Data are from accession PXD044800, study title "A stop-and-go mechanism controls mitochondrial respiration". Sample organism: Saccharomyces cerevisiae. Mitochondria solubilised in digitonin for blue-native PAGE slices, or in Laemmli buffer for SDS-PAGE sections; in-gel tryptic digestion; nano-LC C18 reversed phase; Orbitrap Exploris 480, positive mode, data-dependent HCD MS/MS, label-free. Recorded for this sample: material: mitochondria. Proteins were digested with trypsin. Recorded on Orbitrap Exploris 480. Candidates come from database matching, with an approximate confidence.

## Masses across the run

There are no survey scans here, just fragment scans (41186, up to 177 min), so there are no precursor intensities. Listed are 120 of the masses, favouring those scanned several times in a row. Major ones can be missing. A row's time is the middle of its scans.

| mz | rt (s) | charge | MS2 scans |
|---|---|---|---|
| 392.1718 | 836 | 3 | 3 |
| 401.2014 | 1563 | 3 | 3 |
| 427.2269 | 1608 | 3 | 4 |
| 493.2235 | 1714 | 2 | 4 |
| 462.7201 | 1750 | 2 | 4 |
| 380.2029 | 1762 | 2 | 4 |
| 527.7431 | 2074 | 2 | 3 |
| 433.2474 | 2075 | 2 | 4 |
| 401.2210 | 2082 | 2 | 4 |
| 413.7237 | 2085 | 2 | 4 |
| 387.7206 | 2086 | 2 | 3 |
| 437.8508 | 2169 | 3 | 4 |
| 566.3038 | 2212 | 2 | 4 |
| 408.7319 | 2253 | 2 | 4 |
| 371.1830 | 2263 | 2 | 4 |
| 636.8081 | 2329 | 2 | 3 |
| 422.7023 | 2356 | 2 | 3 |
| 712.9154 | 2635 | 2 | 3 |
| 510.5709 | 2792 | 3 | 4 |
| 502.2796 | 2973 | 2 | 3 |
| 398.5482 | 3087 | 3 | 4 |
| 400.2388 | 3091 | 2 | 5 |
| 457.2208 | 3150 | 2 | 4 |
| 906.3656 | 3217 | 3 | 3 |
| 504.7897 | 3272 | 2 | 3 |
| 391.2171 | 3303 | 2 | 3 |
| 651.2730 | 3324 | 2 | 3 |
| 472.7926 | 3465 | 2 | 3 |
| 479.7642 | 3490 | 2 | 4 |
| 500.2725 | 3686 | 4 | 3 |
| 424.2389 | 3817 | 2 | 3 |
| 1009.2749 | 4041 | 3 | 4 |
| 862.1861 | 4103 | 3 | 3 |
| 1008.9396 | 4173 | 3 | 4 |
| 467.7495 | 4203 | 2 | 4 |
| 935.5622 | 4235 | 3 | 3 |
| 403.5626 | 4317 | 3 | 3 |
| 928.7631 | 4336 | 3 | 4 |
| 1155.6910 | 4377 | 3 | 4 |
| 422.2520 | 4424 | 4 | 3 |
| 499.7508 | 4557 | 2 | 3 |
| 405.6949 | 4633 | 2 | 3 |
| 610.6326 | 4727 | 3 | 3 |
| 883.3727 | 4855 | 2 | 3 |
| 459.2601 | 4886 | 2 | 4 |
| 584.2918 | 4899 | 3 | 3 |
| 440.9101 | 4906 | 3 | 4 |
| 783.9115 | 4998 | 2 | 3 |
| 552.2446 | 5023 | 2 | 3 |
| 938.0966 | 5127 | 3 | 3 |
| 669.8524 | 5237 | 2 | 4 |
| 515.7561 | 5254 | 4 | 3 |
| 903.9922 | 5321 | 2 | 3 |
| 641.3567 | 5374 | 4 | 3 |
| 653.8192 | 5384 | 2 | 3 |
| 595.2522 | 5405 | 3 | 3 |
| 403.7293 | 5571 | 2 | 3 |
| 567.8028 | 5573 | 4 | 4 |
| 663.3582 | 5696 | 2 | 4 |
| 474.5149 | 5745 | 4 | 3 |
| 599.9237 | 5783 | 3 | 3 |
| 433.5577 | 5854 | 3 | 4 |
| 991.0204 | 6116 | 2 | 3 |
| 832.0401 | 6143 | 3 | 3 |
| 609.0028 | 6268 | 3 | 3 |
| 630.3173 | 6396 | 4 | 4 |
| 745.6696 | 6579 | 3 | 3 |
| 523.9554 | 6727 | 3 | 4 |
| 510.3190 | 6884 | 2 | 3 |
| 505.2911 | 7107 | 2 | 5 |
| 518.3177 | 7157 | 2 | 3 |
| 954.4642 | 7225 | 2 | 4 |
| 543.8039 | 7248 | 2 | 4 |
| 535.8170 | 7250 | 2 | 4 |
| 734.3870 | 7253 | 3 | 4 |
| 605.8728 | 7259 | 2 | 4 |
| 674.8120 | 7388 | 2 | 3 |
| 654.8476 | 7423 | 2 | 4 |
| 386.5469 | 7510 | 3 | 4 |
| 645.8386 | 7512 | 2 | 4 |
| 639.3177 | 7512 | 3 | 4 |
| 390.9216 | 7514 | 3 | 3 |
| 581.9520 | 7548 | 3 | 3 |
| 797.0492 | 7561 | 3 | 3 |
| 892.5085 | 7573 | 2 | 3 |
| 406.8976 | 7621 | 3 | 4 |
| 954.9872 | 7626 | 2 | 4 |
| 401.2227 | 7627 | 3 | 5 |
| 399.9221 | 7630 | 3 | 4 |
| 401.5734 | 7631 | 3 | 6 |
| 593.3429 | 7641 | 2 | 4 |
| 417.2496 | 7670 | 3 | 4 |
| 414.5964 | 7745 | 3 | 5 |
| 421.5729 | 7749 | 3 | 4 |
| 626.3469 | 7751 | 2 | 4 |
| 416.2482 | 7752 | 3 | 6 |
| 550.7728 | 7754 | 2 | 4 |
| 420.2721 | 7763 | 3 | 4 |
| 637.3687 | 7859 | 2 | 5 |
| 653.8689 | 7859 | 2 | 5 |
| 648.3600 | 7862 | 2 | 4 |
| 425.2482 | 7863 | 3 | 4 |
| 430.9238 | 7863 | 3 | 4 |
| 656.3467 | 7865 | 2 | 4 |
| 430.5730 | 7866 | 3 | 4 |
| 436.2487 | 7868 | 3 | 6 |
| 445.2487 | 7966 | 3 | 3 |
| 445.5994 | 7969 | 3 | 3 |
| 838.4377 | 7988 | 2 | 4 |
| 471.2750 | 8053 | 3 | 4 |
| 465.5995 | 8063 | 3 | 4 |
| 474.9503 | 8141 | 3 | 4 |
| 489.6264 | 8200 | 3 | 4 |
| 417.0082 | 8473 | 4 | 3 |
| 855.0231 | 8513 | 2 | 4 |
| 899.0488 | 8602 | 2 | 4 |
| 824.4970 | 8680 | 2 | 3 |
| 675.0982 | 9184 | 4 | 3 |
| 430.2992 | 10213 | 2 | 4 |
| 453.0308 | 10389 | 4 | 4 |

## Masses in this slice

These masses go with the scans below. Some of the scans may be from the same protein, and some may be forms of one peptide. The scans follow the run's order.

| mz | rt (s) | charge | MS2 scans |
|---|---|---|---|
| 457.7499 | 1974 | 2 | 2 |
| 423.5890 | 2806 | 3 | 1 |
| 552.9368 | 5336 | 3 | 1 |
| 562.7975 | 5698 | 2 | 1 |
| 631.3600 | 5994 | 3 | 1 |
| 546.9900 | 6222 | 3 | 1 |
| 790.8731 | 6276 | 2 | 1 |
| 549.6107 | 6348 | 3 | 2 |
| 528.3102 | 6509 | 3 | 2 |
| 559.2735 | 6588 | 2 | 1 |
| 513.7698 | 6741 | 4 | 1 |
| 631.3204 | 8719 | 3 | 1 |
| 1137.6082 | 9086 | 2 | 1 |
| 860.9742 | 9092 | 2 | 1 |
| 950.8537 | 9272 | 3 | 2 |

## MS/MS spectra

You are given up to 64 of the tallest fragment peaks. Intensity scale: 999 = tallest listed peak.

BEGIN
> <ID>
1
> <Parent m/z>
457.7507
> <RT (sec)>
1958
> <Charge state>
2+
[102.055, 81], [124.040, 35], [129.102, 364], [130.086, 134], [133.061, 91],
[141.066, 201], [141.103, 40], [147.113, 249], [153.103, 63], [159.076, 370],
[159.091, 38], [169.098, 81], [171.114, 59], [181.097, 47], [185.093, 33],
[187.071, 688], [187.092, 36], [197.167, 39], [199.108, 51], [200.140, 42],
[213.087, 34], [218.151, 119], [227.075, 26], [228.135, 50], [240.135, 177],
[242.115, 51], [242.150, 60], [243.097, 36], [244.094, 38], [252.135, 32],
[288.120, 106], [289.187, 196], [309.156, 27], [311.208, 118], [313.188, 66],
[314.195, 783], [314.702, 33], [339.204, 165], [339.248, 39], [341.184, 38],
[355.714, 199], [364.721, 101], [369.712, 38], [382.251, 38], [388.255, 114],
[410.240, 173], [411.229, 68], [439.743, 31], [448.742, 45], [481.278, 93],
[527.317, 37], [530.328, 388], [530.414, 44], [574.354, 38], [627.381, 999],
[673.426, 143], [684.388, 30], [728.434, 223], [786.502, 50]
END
Assignment: GETPAAVAAK
Certainty: firm, 99%
Not ruled out: none
Ion assignments: immonium E (102.06); y(1)-H2O (129.10); y(1)-NH3 (130.09); PA-CO internal (141.10); y(1) (147.11); a(2) (159.08); PA internal (169.10); AV internal (171.11); TP-H2O internal (181.10); b(2) (187.07); TP internal (199.11); y(2)-H2O (200.14); y(2) (218.15); PAA internal (240.14); AAV internal (242.15); b(3) (288.12); y(3) (289.19); AAVA internal (313.19); y(7)^2+ (314.20); PAAV internal (339.20); TPAA internal (341.18); y(8)-H2O^2+ (355.71); y(8)^2+ (364.72); y(4) (388.26); PAAVA internal (410.24); parent-H2O^2+ (448.74); PAAVAA internal (481.28); y(6) (530.33); y(7) (627.38); y(8) (728.43)

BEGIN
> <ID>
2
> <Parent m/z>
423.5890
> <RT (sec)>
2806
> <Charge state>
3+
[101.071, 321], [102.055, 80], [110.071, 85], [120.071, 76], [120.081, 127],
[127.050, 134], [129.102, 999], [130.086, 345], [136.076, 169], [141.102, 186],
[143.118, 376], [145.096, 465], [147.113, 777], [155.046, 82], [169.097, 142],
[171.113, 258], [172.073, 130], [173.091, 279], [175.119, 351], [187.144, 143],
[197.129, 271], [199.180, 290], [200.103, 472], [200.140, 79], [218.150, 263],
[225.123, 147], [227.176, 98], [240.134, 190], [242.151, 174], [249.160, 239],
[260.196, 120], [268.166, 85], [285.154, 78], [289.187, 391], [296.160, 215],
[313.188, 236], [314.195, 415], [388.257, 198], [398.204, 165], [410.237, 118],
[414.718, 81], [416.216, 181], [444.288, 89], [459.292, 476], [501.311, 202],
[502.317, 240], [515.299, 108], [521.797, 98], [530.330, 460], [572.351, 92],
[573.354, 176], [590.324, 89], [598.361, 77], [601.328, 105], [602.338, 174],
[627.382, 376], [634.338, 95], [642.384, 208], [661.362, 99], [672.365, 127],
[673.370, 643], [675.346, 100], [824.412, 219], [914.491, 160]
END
Against scan 1, this peptide measures about 354.26 Da heavier. Recurring here: scan 1's y(1), y(2), y(3), y(4), y(6), y(7) and y(7)^2+. Shifted by that mass: that scan's b(3) to 642.38 (b(6) here).
Assignment: IIKGETPAAVAAK
Certainty: firm, 99%
Not ruled out: none
Ion assignments: immonium E (102.06); y(1)-H2O (129.10); y(1)-NH3 (130.09); y(3)^2+ (145.10); y(1) (147.11); a(2) (199.18); y(2)-H2O (200.14); y(2) (218.15); b(2) (227.18); PAA internal (240.13); AAV internal (242.15); y(3) (289.19); AAVA internal (313.19); y(7)^2+ (314.20); y(4) (388.26); PAAVA internal (410.24); KGET internal (416.22); y(5) (459.29); y(11)^2+ (521.80); y(6) (530.33); y(7) (627.38); b(6) (642.38); y(10) (914.49)

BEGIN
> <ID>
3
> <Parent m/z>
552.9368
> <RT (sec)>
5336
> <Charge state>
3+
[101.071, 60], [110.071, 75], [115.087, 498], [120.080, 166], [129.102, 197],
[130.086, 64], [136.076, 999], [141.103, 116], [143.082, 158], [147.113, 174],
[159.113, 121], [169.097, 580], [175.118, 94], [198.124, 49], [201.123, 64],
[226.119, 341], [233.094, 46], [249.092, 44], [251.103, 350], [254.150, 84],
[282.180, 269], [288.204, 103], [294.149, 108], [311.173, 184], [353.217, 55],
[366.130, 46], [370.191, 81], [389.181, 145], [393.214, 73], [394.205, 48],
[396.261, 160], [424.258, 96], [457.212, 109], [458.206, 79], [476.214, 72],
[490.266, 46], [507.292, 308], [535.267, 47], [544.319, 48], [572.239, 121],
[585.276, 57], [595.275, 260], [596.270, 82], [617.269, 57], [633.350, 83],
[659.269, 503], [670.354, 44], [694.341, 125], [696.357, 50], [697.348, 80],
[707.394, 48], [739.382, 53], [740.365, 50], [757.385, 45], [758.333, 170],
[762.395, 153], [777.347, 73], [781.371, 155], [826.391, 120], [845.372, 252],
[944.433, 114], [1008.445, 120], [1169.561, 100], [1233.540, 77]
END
Assignment: AAPAIPQYSVSDYM(ox)K
Certainty: firm, 99%
Not ruled out: none
Ion assignments: immonium Q (101.07); a(2) (115.09); y(1)-H2O (129.10); y(1)-NH3 (130.09); immonium Y (136.08); b(2) (143.08); y(1) (147.11); PAI internal (282.18); y(2) (294.15); b(4) (311.17); APAI internal (353.22); SDY internal (366.13); PQY internal (389.18); y(3)-CH4SO (393.21); a(5) (396.26); b(5) (424.26); y(3) (457.21); PQYS internal (476.21); PAIPQ internal (507.29); y(4) (572.24); y(10)-CH4SO^2+ (585.28); y(5)-CH4SO (595.28); y(10)^2+ (617.27); y(5) (659.27); PAIPQY internal (670.35); y(6)-CH4SO (694.34); y(6) (758.33); y(7)-CH4SO (781.37); y(7) (845.37); y(8)-CH4SO (944.43); y(8) (1008.45); y(10) (1233.54)

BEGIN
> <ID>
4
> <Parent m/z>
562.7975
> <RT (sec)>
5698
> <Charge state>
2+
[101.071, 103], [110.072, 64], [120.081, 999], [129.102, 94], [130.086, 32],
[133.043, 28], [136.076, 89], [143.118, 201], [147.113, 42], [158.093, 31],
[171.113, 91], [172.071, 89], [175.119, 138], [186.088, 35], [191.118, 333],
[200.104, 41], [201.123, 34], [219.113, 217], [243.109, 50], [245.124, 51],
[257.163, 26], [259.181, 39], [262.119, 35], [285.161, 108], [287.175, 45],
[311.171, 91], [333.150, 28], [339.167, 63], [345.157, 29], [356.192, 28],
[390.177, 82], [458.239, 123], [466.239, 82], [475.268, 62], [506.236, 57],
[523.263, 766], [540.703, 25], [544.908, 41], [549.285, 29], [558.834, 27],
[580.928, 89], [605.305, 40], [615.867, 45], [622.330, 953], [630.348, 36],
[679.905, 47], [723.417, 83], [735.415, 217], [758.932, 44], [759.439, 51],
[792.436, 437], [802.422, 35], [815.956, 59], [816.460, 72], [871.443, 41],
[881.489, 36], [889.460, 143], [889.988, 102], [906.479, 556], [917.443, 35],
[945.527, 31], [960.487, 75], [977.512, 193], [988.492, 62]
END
Assignment: FANGLVGGFSR
Certainty: firm, 99%
Not ruled out: none
Ion assignments: immonium F (120.08); GL-CO internal (143.12); y(1)-NH3 (158.09); GL internal (171.11); NG internal (172.07); y(1) (175.12); AN internal (186.09); a(2) (191.12); b(2) (219.11); ANG internal (243.11); y(2)-NH3 (245.12); GGF internal (262.12); ANGL internal (356.19); b(4) (390.18); y(4) (466.24); y(5)-NH3 (506.24); y(5) (523.26); y(6)-NH3 (605.31); y(6) (622.33); y(7) (735.42); y(8) (792.44); y(9)-NH3 (889.46); y(9) (906.48); y(10)-NH3 (960.49); y(10) (977.51)

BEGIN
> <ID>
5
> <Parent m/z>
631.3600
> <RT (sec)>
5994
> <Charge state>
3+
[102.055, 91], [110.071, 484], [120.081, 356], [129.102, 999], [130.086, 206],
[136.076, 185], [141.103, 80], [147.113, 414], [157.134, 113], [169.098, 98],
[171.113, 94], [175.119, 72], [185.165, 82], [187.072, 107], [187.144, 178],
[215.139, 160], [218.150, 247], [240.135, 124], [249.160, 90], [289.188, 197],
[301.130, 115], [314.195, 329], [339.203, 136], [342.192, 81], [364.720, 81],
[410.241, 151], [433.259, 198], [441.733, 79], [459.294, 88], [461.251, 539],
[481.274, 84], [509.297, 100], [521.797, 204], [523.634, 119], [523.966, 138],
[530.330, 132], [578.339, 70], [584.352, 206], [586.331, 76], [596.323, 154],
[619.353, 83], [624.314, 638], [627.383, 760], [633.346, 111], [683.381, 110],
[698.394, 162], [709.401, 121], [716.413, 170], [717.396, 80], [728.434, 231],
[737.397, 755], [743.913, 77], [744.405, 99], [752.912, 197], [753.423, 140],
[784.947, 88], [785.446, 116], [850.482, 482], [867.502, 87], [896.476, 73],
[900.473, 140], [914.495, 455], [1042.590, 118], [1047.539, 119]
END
Compared with scan 2, the neutral mass is about 623.31 Da heavier. Recurring here: that scan's y(2), y(3), y(5), y(6), y(7), y(7)^2+, y(10) and y(11)^2+. Moved by the same mass: scan 2's b(2) to 850.48 (b(7) here).
Assignment: (pyro)-QVIHYIIKGETPAAVAAK
Certainty: firm, 99%
Not ruled out: none
Ion assignments: immonium E (102.06); immonium H (110.07); y(1)-H2O (129.10); y(1)-NH3 (130.09); immonium Y (136.08); PA-CO internal (141.10); y(1) (147.11); PA internal (169.10); AV internal (171.11); GE internal (187.07); y(2) (218.15); PAA internal (240.14); y(3) (289.19); HY internal (301.13); y(7)^2+ (314.20); PAAV internal (339.20); y(8)^2+ (364.72); PAAVA internal (410.24); a(4) (433.26); y(5) (459.29); b(4) (461.25); b(8)-NH3^2+ (481.27); b(9)-H2O^2+ (509.30); y(11)^2+ (521.80); y(15)^3+ (523.63); y(15)^3+ isotope (523.97); y(6) (530.33); y(12)^2+ (578.34); a(5) (596.32); b(5) (624.31); y(7) (627.38); b(11)^2+ (633.35); a(6) (709.40); y(14)^2+ (716.41); b(13)^2+ (717.40); y(8) (728.43); b(6) (737.40); b(14)-H2O^2+ (743.91); b(14)-NH3^2+ (744.41); b(14)^2+ (752.91); y(15)^2+ (784.95); y(15)^2+ isotope (785.45); b(7) (850.48); y(10)-H2O (896.48); y(10) (914.50); y(11) (1042.59)

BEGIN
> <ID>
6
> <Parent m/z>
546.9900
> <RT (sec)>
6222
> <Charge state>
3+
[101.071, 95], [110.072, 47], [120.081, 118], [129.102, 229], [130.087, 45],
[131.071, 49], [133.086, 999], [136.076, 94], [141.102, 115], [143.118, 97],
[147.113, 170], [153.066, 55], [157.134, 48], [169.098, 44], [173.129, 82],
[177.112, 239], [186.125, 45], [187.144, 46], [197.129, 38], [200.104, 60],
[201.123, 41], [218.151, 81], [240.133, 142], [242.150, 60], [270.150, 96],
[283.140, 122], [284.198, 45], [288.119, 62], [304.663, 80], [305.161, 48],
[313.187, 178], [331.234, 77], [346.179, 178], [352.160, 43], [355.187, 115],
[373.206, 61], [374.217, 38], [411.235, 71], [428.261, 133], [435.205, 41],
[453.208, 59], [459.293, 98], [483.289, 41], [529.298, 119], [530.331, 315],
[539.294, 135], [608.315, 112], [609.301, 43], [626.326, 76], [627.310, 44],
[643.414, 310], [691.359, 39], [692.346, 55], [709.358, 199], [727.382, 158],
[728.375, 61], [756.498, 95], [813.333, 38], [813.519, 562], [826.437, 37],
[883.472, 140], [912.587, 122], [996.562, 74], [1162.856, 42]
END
Assignment: (cam)-KAPGQSTVGLLAQLAK
Certainty: tentative, 50%
Not ruled out: K(cam)APGQSTVGLLAQLAK (tentative, 40%)
Ion assignments (top candidate): immonium Q (101.07); b(2)-H2O^2+ (120.08); y(1)-H2O (129.10); y(1)-NH3 (130.09); y(1) (147.11); b(3)-NH3^2+ (169.10); b(1) (186.13); AQ internal (200.10); y(2)-NH3 (201.12); y(2) (218.15); b(2)-NH3 (240.13); QL internal (242.15); b(5)^2+ (270.15); PGQ internal (283.14); GLL internal (284.20); b(6)-H2O^2+ (304.66); LAQ internal (313.19); y(3) (331.23); b(7)-H2O^2+ (355.19); b(4) (411.24); y(4) (459.29); y(5) (530.33); b(5) (539.29); b(6)-H2O (608.32); b(6)-NH3 (609.30); b(6) (626.33); y(6) (643.41); b(7)-H2O (709.36); y(7) (756.50); y(8) (813.52); b(8) (826.44); b(9) (883.47); y(9) (912.59)

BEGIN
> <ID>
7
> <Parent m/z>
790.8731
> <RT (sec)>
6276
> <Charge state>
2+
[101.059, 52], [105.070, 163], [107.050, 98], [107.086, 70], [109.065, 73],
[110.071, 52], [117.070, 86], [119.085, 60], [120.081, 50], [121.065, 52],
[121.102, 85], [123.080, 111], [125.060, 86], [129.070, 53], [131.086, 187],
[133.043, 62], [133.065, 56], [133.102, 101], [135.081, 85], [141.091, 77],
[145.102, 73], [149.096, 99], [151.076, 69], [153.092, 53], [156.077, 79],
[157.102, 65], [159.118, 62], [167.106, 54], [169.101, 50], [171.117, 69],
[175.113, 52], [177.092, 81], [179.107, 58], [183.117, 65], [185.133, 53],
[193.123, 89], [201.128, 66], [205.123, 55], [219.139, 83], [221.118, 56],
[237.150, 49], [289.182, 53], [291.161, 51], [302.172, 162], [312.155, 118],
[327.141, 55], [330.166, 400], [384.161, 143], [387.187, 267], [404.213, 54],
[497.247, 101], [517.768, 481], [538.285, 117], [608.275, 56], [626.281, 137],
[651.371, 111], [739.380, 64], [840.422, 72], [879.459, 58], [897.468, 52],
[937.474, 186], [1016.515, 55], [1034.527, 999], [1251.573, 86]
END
Assignment: (fo)-STLGC(cam)PPTIEIGGGGH
Certainty: good, 85%
Not ruled out: none
Ion assignments: immonium H (110.07); immonium C(cam) (133.04); y(1) (156.08); a(3) (302.17); b(3)-H2O (312.16); y(4) (327.14); b(3) (330.17); y(5) (384.16); b(4) (387.19); y(6) (497.25); y(11)^2+ (517.77); PPTIE internal (538.29); y(7)-H2O (608.28); PPTIEI internal (651.37); y(8) (739.38); y(9) (840.42); y(10) (937.47); y(11)-H2O (1016.52); y(11) (1034.53); y(13) (1251.57)

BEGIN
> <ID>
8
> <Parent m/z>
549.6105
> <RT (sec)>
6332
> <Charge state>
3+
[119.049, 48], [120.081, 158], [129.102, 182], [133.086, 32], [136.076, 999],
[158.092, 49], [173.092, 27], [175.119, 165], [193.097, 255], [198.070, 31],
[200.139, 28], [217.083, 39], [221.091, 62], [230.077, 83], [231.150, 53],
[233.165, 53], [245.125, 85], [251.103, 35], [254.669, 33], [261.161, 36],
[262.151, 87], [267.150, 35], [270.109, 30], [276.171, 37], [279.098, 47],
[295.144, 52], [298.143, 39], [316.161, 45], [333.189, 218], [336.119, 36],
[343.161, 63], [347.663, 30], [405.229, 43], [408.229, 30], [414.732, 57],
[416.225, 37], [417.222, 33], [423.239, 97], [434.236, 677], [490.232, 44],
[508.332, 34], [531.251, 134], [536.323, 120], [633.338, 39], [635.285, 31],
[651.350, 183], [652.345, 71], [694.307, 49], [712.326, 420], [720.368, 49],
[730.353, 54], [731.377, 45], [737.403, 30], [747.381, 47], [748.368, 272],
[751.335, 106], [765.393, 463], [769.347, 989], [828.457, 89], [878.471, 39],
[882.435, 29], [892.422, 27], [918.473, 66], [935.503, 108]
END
Assignment: KFFIDNLGYDTASR
Certainty: firm, 99%
Not ruled out: none
Ion assignments: immonium F (120.08); immonium Y (136.08); y(1)-NH3 (158.09); TA internal (173.09); y(1) (175.12); GY-CO internal (193.10); DT internal (217.08); GY internal (221.09); DN internal (230.08); FI-CO internal (233.17); y(2)-NH3 (245.13); YD-CO internal (251.10); FI internal (261.16); y(2) (262.15); FF-CO internal (267.15); b(2) (276.17); YD internal (279.10); FF internal (295.14); y(3)-NH3 (316.16); y(3) (333.19); GYD internal (336.12); IDN internal (343.16); y(6)-H2O^2+ (347.66); b(3)-H2O (405.23); FFI internal (408.23); y(4)-H2O (416.23); b(3) (423.24); y(4) (434.24); y(9)-NH3^2+ (490.23); a(4) (508.33); y(5)-H2O (531.25); b(4) (536.32); b(5)-H2O (633.34); b(5) (651.35); y(6) (712.33); a(6) (737.40); b(6)-H2O (747.38); b(6)-NH3 (748.37); y(7)-H2O (751.34); b(6) (765.39); y(7) (769.35); b(7) (878.47); y(8) (882.44); b(8)-NH3 (918.47); b(8) (935.50)

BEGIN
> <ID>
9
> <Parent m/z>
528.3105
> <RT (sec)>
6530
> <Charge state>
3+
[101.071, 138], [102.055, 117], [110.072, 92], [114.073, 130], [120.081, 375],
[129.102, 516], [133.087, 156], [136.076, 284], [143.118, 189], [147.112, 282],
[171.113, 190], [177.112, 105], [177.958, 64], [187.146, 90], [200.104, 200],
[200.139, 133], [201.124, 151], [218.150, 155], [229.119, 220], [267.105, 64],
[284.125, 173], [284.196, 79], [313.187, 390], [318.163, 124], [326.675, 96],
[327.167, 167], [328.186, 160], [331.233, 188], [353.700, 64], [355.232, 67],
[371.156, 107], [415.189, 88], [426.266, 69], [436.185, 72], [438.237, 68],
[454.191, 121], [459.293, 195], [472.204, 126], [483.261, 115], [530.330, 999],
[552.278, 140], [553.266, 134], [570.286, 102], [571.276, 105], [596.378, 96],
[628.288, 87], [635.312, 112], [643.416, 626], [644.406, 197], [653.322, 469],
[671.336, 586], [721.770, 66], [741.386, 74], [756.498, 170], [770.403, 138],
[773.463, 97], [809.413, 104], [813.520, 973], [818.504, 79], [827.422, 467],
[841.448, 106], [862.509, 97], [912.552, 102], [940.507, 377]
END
Assignment: KAPGQ(deam)STVGLLAQLAK
Certainty: good, 90%
Not ruled out: none
Ion assignments: immonium Q (101.07); y(1)-H2O (129.10); GL-CO internal (143.12); y(1) (147.11); GL internal (171.11); AQ internal (200.10); b(2) (200.14); y(2)-NH3 (201.12); y(2) (218.15); PGQ(deam) internal (284.13); GLL internal (284.20); LAQ internal (313.19); b(7)-H2O^2+ (327.17); y(3) (331.23); GLLA internal (355.23); PGQ(deam)S internal (371.16); y(4) (459.29); PGQ(deam)ST internal (472.20); b(5) (483.26); y(5) (530.33); b(6)-H2O (552.28); b(6)-NH3 (553.27); b(6) (570.29); PGQ(deam)STV internal (571.28); y(6) (643.42); b(7)-H2O (653.32); b(7) (671.34); y(7) (756.50); b(8) (770.40); b(9)-H2O (809.41); y(8) (813.52); b(9) (827.42); b(10) (940.51)

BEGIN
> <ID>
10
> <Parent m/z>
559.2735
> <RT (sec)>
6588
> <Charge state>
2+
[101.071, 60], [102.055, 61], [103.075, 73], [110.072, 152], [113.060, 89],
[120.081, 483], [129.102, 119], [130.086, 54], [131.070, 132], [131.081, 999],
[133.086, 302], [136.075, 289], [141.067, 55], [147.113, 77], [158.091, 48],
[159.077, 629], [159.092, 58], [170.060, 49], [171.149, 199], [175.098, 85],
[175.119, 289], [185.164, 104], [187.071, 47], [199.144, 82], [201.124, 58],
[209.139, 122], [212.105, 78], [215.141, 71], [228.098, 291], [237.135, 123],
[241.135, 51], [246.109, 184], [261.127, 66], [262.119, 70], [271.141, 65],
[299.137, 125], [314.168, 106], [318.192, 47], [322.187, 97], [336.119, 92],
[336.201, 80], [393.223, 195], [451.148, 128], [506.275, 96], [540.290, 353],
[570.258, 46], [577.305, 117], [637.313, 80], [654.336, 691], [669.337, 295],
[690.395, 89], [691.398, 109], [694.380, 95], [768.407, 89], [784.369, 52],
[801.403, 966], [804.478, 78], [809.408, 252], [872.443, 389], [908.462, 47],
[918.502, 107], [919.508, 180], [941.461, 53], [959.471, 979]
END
Assignment: SASAFNFAFR
Certainty: firm, 99%
Not ruled out: none
Ion assignments: immonium F (120.08); a(2) (131.08); b(2)-H2O (141.07); y(1)-NH3 (158.09); b(2) (159.08); y(1) (175.12); b(3)-H2O (228.10); b(3) (246.11); FN internal (262.12); b(4)-H2O (299.14); y(2) (322.19); y(3) (393.22); y(4) (540.29); y(5)-NH3 (637.31); y(5) (654.34); y(6)-NH3 (784.37); y(6) (801.40); y(7) (872.44); y(8)-H2O (941.46); y(8) (959.47)

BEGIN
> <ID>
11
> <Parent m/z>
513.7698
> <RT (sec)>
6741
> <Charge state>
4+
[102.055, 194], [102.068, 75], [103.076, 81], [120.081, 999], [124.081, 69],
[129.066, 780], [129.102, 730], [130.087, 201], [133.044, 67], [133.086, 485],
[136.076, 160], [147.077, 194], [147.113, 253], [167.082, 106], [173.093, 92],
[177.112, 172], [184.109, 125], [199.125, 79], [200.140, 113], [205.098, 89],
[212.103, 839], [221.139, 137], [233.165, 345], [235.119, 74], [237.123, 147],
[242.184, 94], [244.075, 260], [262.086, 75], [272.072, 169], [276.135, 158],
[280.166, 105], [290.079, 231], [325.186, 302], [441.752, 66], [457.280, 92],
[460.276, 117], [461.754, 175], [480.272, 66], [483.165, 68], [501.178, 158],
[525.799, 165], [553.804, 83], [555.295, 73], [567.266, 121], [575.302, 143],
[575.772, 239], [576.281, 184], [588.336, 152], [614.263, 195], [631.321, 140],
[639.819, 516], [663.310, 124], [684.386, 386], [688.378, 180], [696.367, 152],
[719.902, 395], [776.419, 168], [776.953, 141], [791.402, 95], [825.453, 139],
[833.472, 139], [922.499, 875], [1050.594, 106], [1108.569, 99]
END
Assignment: EC(cam)PNIAGFIKPHIDEALK
Certainty: firm, 99%
Not ruled out: none
Ion assignments: a(1) (102.06); immonium F (120.08); AG internal (129.07); y(1)-H2O (129.10); y(1)-NH3 (130.09); immonium C(cam) (133.04); y(1) (147.11); PN-CO internal (184.11); GF internal (205.10); PN internal (212.10); PH internal (235.12); a(2) (262.09); b(2)-H2O (272.07); AGF internal (276.14); b(2) (290.08); PNI internal (325.19); y(4) (460.28); y(8)^2+ (461.75); y(13)^3+ (480.27); b(4)-H2O (483.17); b(4) (501.18); y(9)^2+ (525.80); y(5) (575.30); y(16)^3+ (588.34); b(5) (614.26); PHIDEA internal (663.31); y(12)^2+ (684.39); y(6) (688.38); y(13)^2+ (719.90); y(7) (825.45); y(15)^2+ (833.47); y(8) (922.50); y(9) (1050.59)

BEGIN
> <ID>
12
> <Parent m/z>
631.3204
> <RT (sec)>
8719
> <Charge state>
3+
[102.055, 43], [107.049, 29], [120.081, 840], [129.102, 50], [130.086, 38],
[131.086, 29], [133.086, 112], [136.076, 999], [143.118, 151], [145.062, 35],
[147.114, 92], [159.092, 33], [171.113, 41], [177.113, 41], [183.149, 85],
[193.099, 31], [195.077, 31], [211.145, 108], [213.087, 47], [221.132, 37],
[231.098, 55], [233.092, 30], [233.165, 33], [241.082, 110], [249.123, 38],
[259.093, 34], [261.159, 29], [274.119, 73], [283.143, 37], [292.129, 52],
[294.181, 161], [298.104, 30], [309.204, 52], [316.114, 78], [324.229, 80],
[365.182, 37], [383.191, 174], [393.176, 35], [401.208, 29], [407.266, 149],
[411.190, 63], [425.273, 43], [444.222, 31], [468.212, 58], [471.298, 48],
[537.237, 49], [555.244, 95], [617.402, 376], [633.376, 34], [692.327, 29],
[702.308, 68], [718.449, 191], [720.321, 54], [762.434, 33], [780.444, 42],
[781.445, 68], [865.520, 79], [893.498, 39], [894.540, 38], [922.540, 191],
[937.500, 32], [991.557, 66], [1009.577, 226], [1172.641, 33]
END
Assignment: EEGIGSFYSGFTPILFK
Certainty: firm, 99%
Not ruled out: none
Ion assignments: a(1) (102.06); immonium F (120.08); y(1)-H2O (129.10); y(1)-NH3 (130.09); immonium Y (136.08); GI-CO internal (143.12); GS internal (145.06); y(1) (147.11); GI internal (171.11); PI-CO internal (183.15); PI internal (211.15); a(2) (231.10); LF-CO internal (233.17); b(2)-H2O (241.08); FT internal (249.12); b(2) (259.09); LF internal (261.16); GSF-H2O internal (274.12); GSF internal (292.13); y(2) (294.18); b(3)-H2O (298.10); y(5)^2+ (309.20); b(3) (316.11); PIL internal (324.23); SGFT internal (393.18); y(3) (407.27); b(4)-H2O (411.19); TPIL internal (425.27); b(5)-H2O (468.21); PILF internal (471.30); b(6)-H2O (555.24); y(5) (617.40); a(7) (692.33); b(7)-H2O (702.31); y(6) (718.45); b(7) (720.32); y(7) (865.52); y(8) (922.54); y(9)-H2O (991.56); y(9) (1009.58); y(10) (1172.64)

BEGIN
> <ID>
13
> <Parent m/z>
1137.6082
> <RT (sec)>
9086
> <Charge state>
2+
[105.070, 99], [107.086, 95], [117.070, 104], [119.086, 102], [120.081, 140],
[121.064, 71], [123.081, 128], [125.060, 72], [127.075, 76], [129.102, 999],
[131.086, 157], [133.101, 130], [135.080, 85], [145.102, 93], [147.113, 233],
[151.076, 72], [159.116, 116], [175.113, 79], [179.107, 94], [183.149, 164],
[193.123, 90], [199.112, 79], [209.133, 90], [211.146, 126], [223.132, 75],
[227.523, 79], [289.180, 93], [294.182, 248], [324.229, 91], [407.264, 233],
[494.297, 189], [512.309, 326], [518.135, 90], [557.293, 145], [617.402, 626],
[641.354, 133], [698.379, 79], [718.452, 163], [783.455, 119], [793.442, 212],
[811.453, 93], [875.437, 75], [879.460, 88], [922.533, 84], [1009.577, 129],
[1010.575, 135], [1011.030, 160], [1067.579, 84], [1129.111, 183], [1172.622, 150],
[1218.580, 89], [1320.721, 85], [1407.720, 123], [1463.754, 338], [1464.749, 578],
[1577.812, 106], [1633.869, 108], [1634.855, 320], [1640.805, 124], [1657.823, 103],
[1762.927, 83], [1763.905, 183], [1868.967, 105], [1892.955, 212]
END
Relative to scan 12, the neutral mass is about 382.26 Da heavier. The peaks in common include scan 12's y(1), y(2), y(3), y(5), y(6), y(8), y(9) and y(10). Shifted by that mass: that scan's b(2) to 641.35 (b(5) here), b(3) to 698.38 (b(6) here).
Assignment: (fo)-ILKEEGIGSFYSGFTPILFK
Certainty: fair, 80%
Not ruled out: none
Ion assignments: immonium F (120.08); y(1)-H2O (129.10); y(1) (147.11); y(2) (294.18); PIL internal (324.23); y(3) (407.26); b(4)-H2O (494.30); b(4) (512.31); y(5) (617.40); b(5) (641.35); b(6) (698.38); y(6) (718.45); b(7)-H2O (793.44); b(7) (811.45); y(8) (922.53); y(9) (1009.58); y(9) isotope (1010.58); parent-NH3^2+ (1129.11); y(10) (1172.62); y(13) (1463.75); y(13) isotope (1464.75); y(15) (1633.87); b(15)-NH3 (1640.81); b(15) (1657.82); y(16) (1762.93)

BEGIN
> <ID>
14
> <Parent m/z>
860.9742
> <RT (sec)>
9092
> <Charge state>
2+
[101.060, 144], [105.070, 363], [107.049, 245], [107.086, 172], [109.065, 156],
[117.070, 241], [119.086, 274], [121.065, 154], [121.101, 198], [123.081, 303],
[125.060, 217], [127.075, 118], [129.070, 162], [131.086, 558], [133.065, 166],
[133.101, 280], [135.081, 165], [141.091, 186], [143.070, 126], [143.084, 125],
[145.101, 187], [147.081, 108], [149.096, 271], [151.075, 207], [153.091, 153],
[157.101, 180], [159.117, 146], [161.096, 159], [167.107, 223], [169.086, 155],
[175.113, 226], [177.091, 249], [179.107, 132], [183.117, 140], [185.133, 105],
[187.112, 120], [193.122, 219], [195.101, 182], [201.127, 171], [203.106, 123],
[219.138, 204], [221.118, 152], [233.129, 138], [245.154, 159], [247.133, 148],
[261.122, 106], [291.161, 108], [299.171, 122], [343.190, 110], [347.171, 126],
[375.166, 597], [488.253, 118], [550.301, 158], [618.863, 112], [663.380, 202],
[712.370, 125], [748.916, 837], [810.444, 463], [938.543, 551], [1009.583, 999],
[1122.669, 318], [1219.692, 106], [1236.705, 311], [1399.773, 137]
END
Assignment: (pyro)-QIPYNIAKFLVFER
Certainty: firm, 99%
Not ruled out: none
Ion assignments: NIA internal (299.17); PYN internal (375.17); IPYN internal (488.25); y(4) (550.30); y(10)^2+ (618.86); y(5) (663.38); b(6) (712.37); y(12)^2+ (748.92); y(6) (810.44); y(7) (938.54); y(8) (1009.58); y(9) (1122.67); y(10)-NH3 (1219.69); y(10) (1236.71); y(11) (1399.77)

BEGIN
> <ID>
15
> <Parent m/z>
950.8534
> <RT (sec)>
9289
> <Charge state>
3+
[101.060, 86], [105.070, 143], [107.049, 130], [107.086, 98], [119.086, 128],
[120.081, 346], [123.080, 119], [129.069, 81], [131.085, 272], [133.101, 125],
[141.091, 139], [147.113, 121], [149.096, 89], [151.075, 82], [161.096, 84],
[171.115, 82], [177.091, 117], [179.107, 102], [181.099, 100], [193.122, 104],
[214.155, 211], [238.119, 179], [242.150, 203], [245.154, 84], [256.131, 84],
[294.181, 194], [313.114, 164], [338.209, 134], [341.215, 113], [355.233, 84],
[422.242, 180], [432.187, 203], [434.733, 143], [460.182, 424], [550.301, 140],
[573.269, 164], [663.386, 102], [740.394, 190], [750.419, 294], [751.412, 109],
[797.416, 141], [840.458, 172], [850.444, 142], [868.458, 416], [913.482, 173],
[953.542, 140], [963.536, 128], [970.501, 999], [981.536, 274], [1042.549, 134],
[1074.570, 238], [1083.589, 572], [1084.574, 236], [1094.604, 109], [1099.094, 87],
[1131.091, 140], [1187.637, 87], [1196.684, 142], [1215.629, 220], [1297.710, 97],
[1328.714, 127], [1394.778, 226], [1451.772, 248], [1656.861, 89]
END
Assignment: QIIAGEGAGALLTGFGPTLLGYSIQGAFK
Certainty: firm, 99%
Not ruled out: none
Ion assignments: immonium F (120.08); y(1) (147.11); LG internal (171.12); a(2) (214.16); GPT-H2O internal (238.12); b(2) (242.15); GPT internal (256.13); y(2) (294.18); b(3)-NH3 (338.21); b(3) (355.23); y(4) (422.24); y(5) (550.30); y(6) (663.39); b(8) (740.39); y(7) (750.42); b(9) (797.42); a(10) (840.46); b(10)-H2O (850.44); b(10) (868.46); y(8) (913.48); a(11) (953.54); b(11)-H2O (963.54); y(9) (970.50); b(11) (981.54); y(10) (1083.59); b(12) (1094.60); y(11) (1196.68); y(12) (1297.71); y(13) (1394.78); y(14) (1451.77)

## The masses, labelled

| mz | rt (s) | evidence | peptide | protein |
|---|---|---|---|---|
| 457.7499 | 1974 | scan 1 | GETPAAVAAK | MPC3 |
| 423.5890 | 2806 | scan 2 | IIKGETPAAVAAK | MPC3 |
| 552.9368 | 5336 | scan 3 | AAPAIPQYSVSDYM(ox)K | MIR1 |
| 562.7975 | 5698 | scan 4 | FANGLVGGFSR | MIR1 |
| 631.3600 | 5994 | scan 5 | (pyro)-QVIHYIIKGETPAAVAAK | MPC3 |
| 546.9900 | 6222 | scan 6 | (cam)-KAPGQSTVGLLAQLAK (site uncertain) | MIR1 |
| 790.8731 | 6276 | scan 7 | (fo)-STLGC(cam)PPTIEIGGGGH | MIR1 |
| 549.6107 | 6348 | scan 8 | KFFIDNLGYDTASR | MIR1 |
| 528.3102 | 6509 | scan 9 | KAPGQ(deam)STVGLLAQLAK | MIR1 |
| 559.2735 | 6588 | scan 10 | SASAFNFAFR | MPC3 |
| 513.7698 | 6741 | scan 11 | EC(cam)PNIAGFIKPHIDEALK | RTN1 |
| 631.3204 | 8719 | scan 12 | EEGIGSFYSGFTPILFK | MIR1 |
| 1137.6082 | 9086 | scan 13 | (fo)-ILKEEGIGSFYSGFTPILFK (uncertain) | MIR1, if the peptide is right |
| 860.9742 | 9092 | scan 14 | (pyro)-QIPYNIAKFLVFER | MIR1 |
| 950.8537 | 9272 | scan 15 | QIIAGEGAGALLTGFGPTLLGYSIQGAFK | MIR1 |

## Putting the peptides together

- Scans 1, 2, 5 and 10: 4 peptides of Mitochondrial pyruvate carrier 3 (MPC3, P53311). These scans cover residues 2-11 and 109-126 of its 146 residues.
- Scans 3, 4, 6, 7, 8, 9, 12, 14 and 15: 8 peptides of Mitochondrial phosphate carrier protein (MIR1, P23641). These scans cover residues 5-19, 62-90, 99-112, 149-159, 163-193, 247-262 and 296-311 of its 311 residues. Scan 13 may belong here too.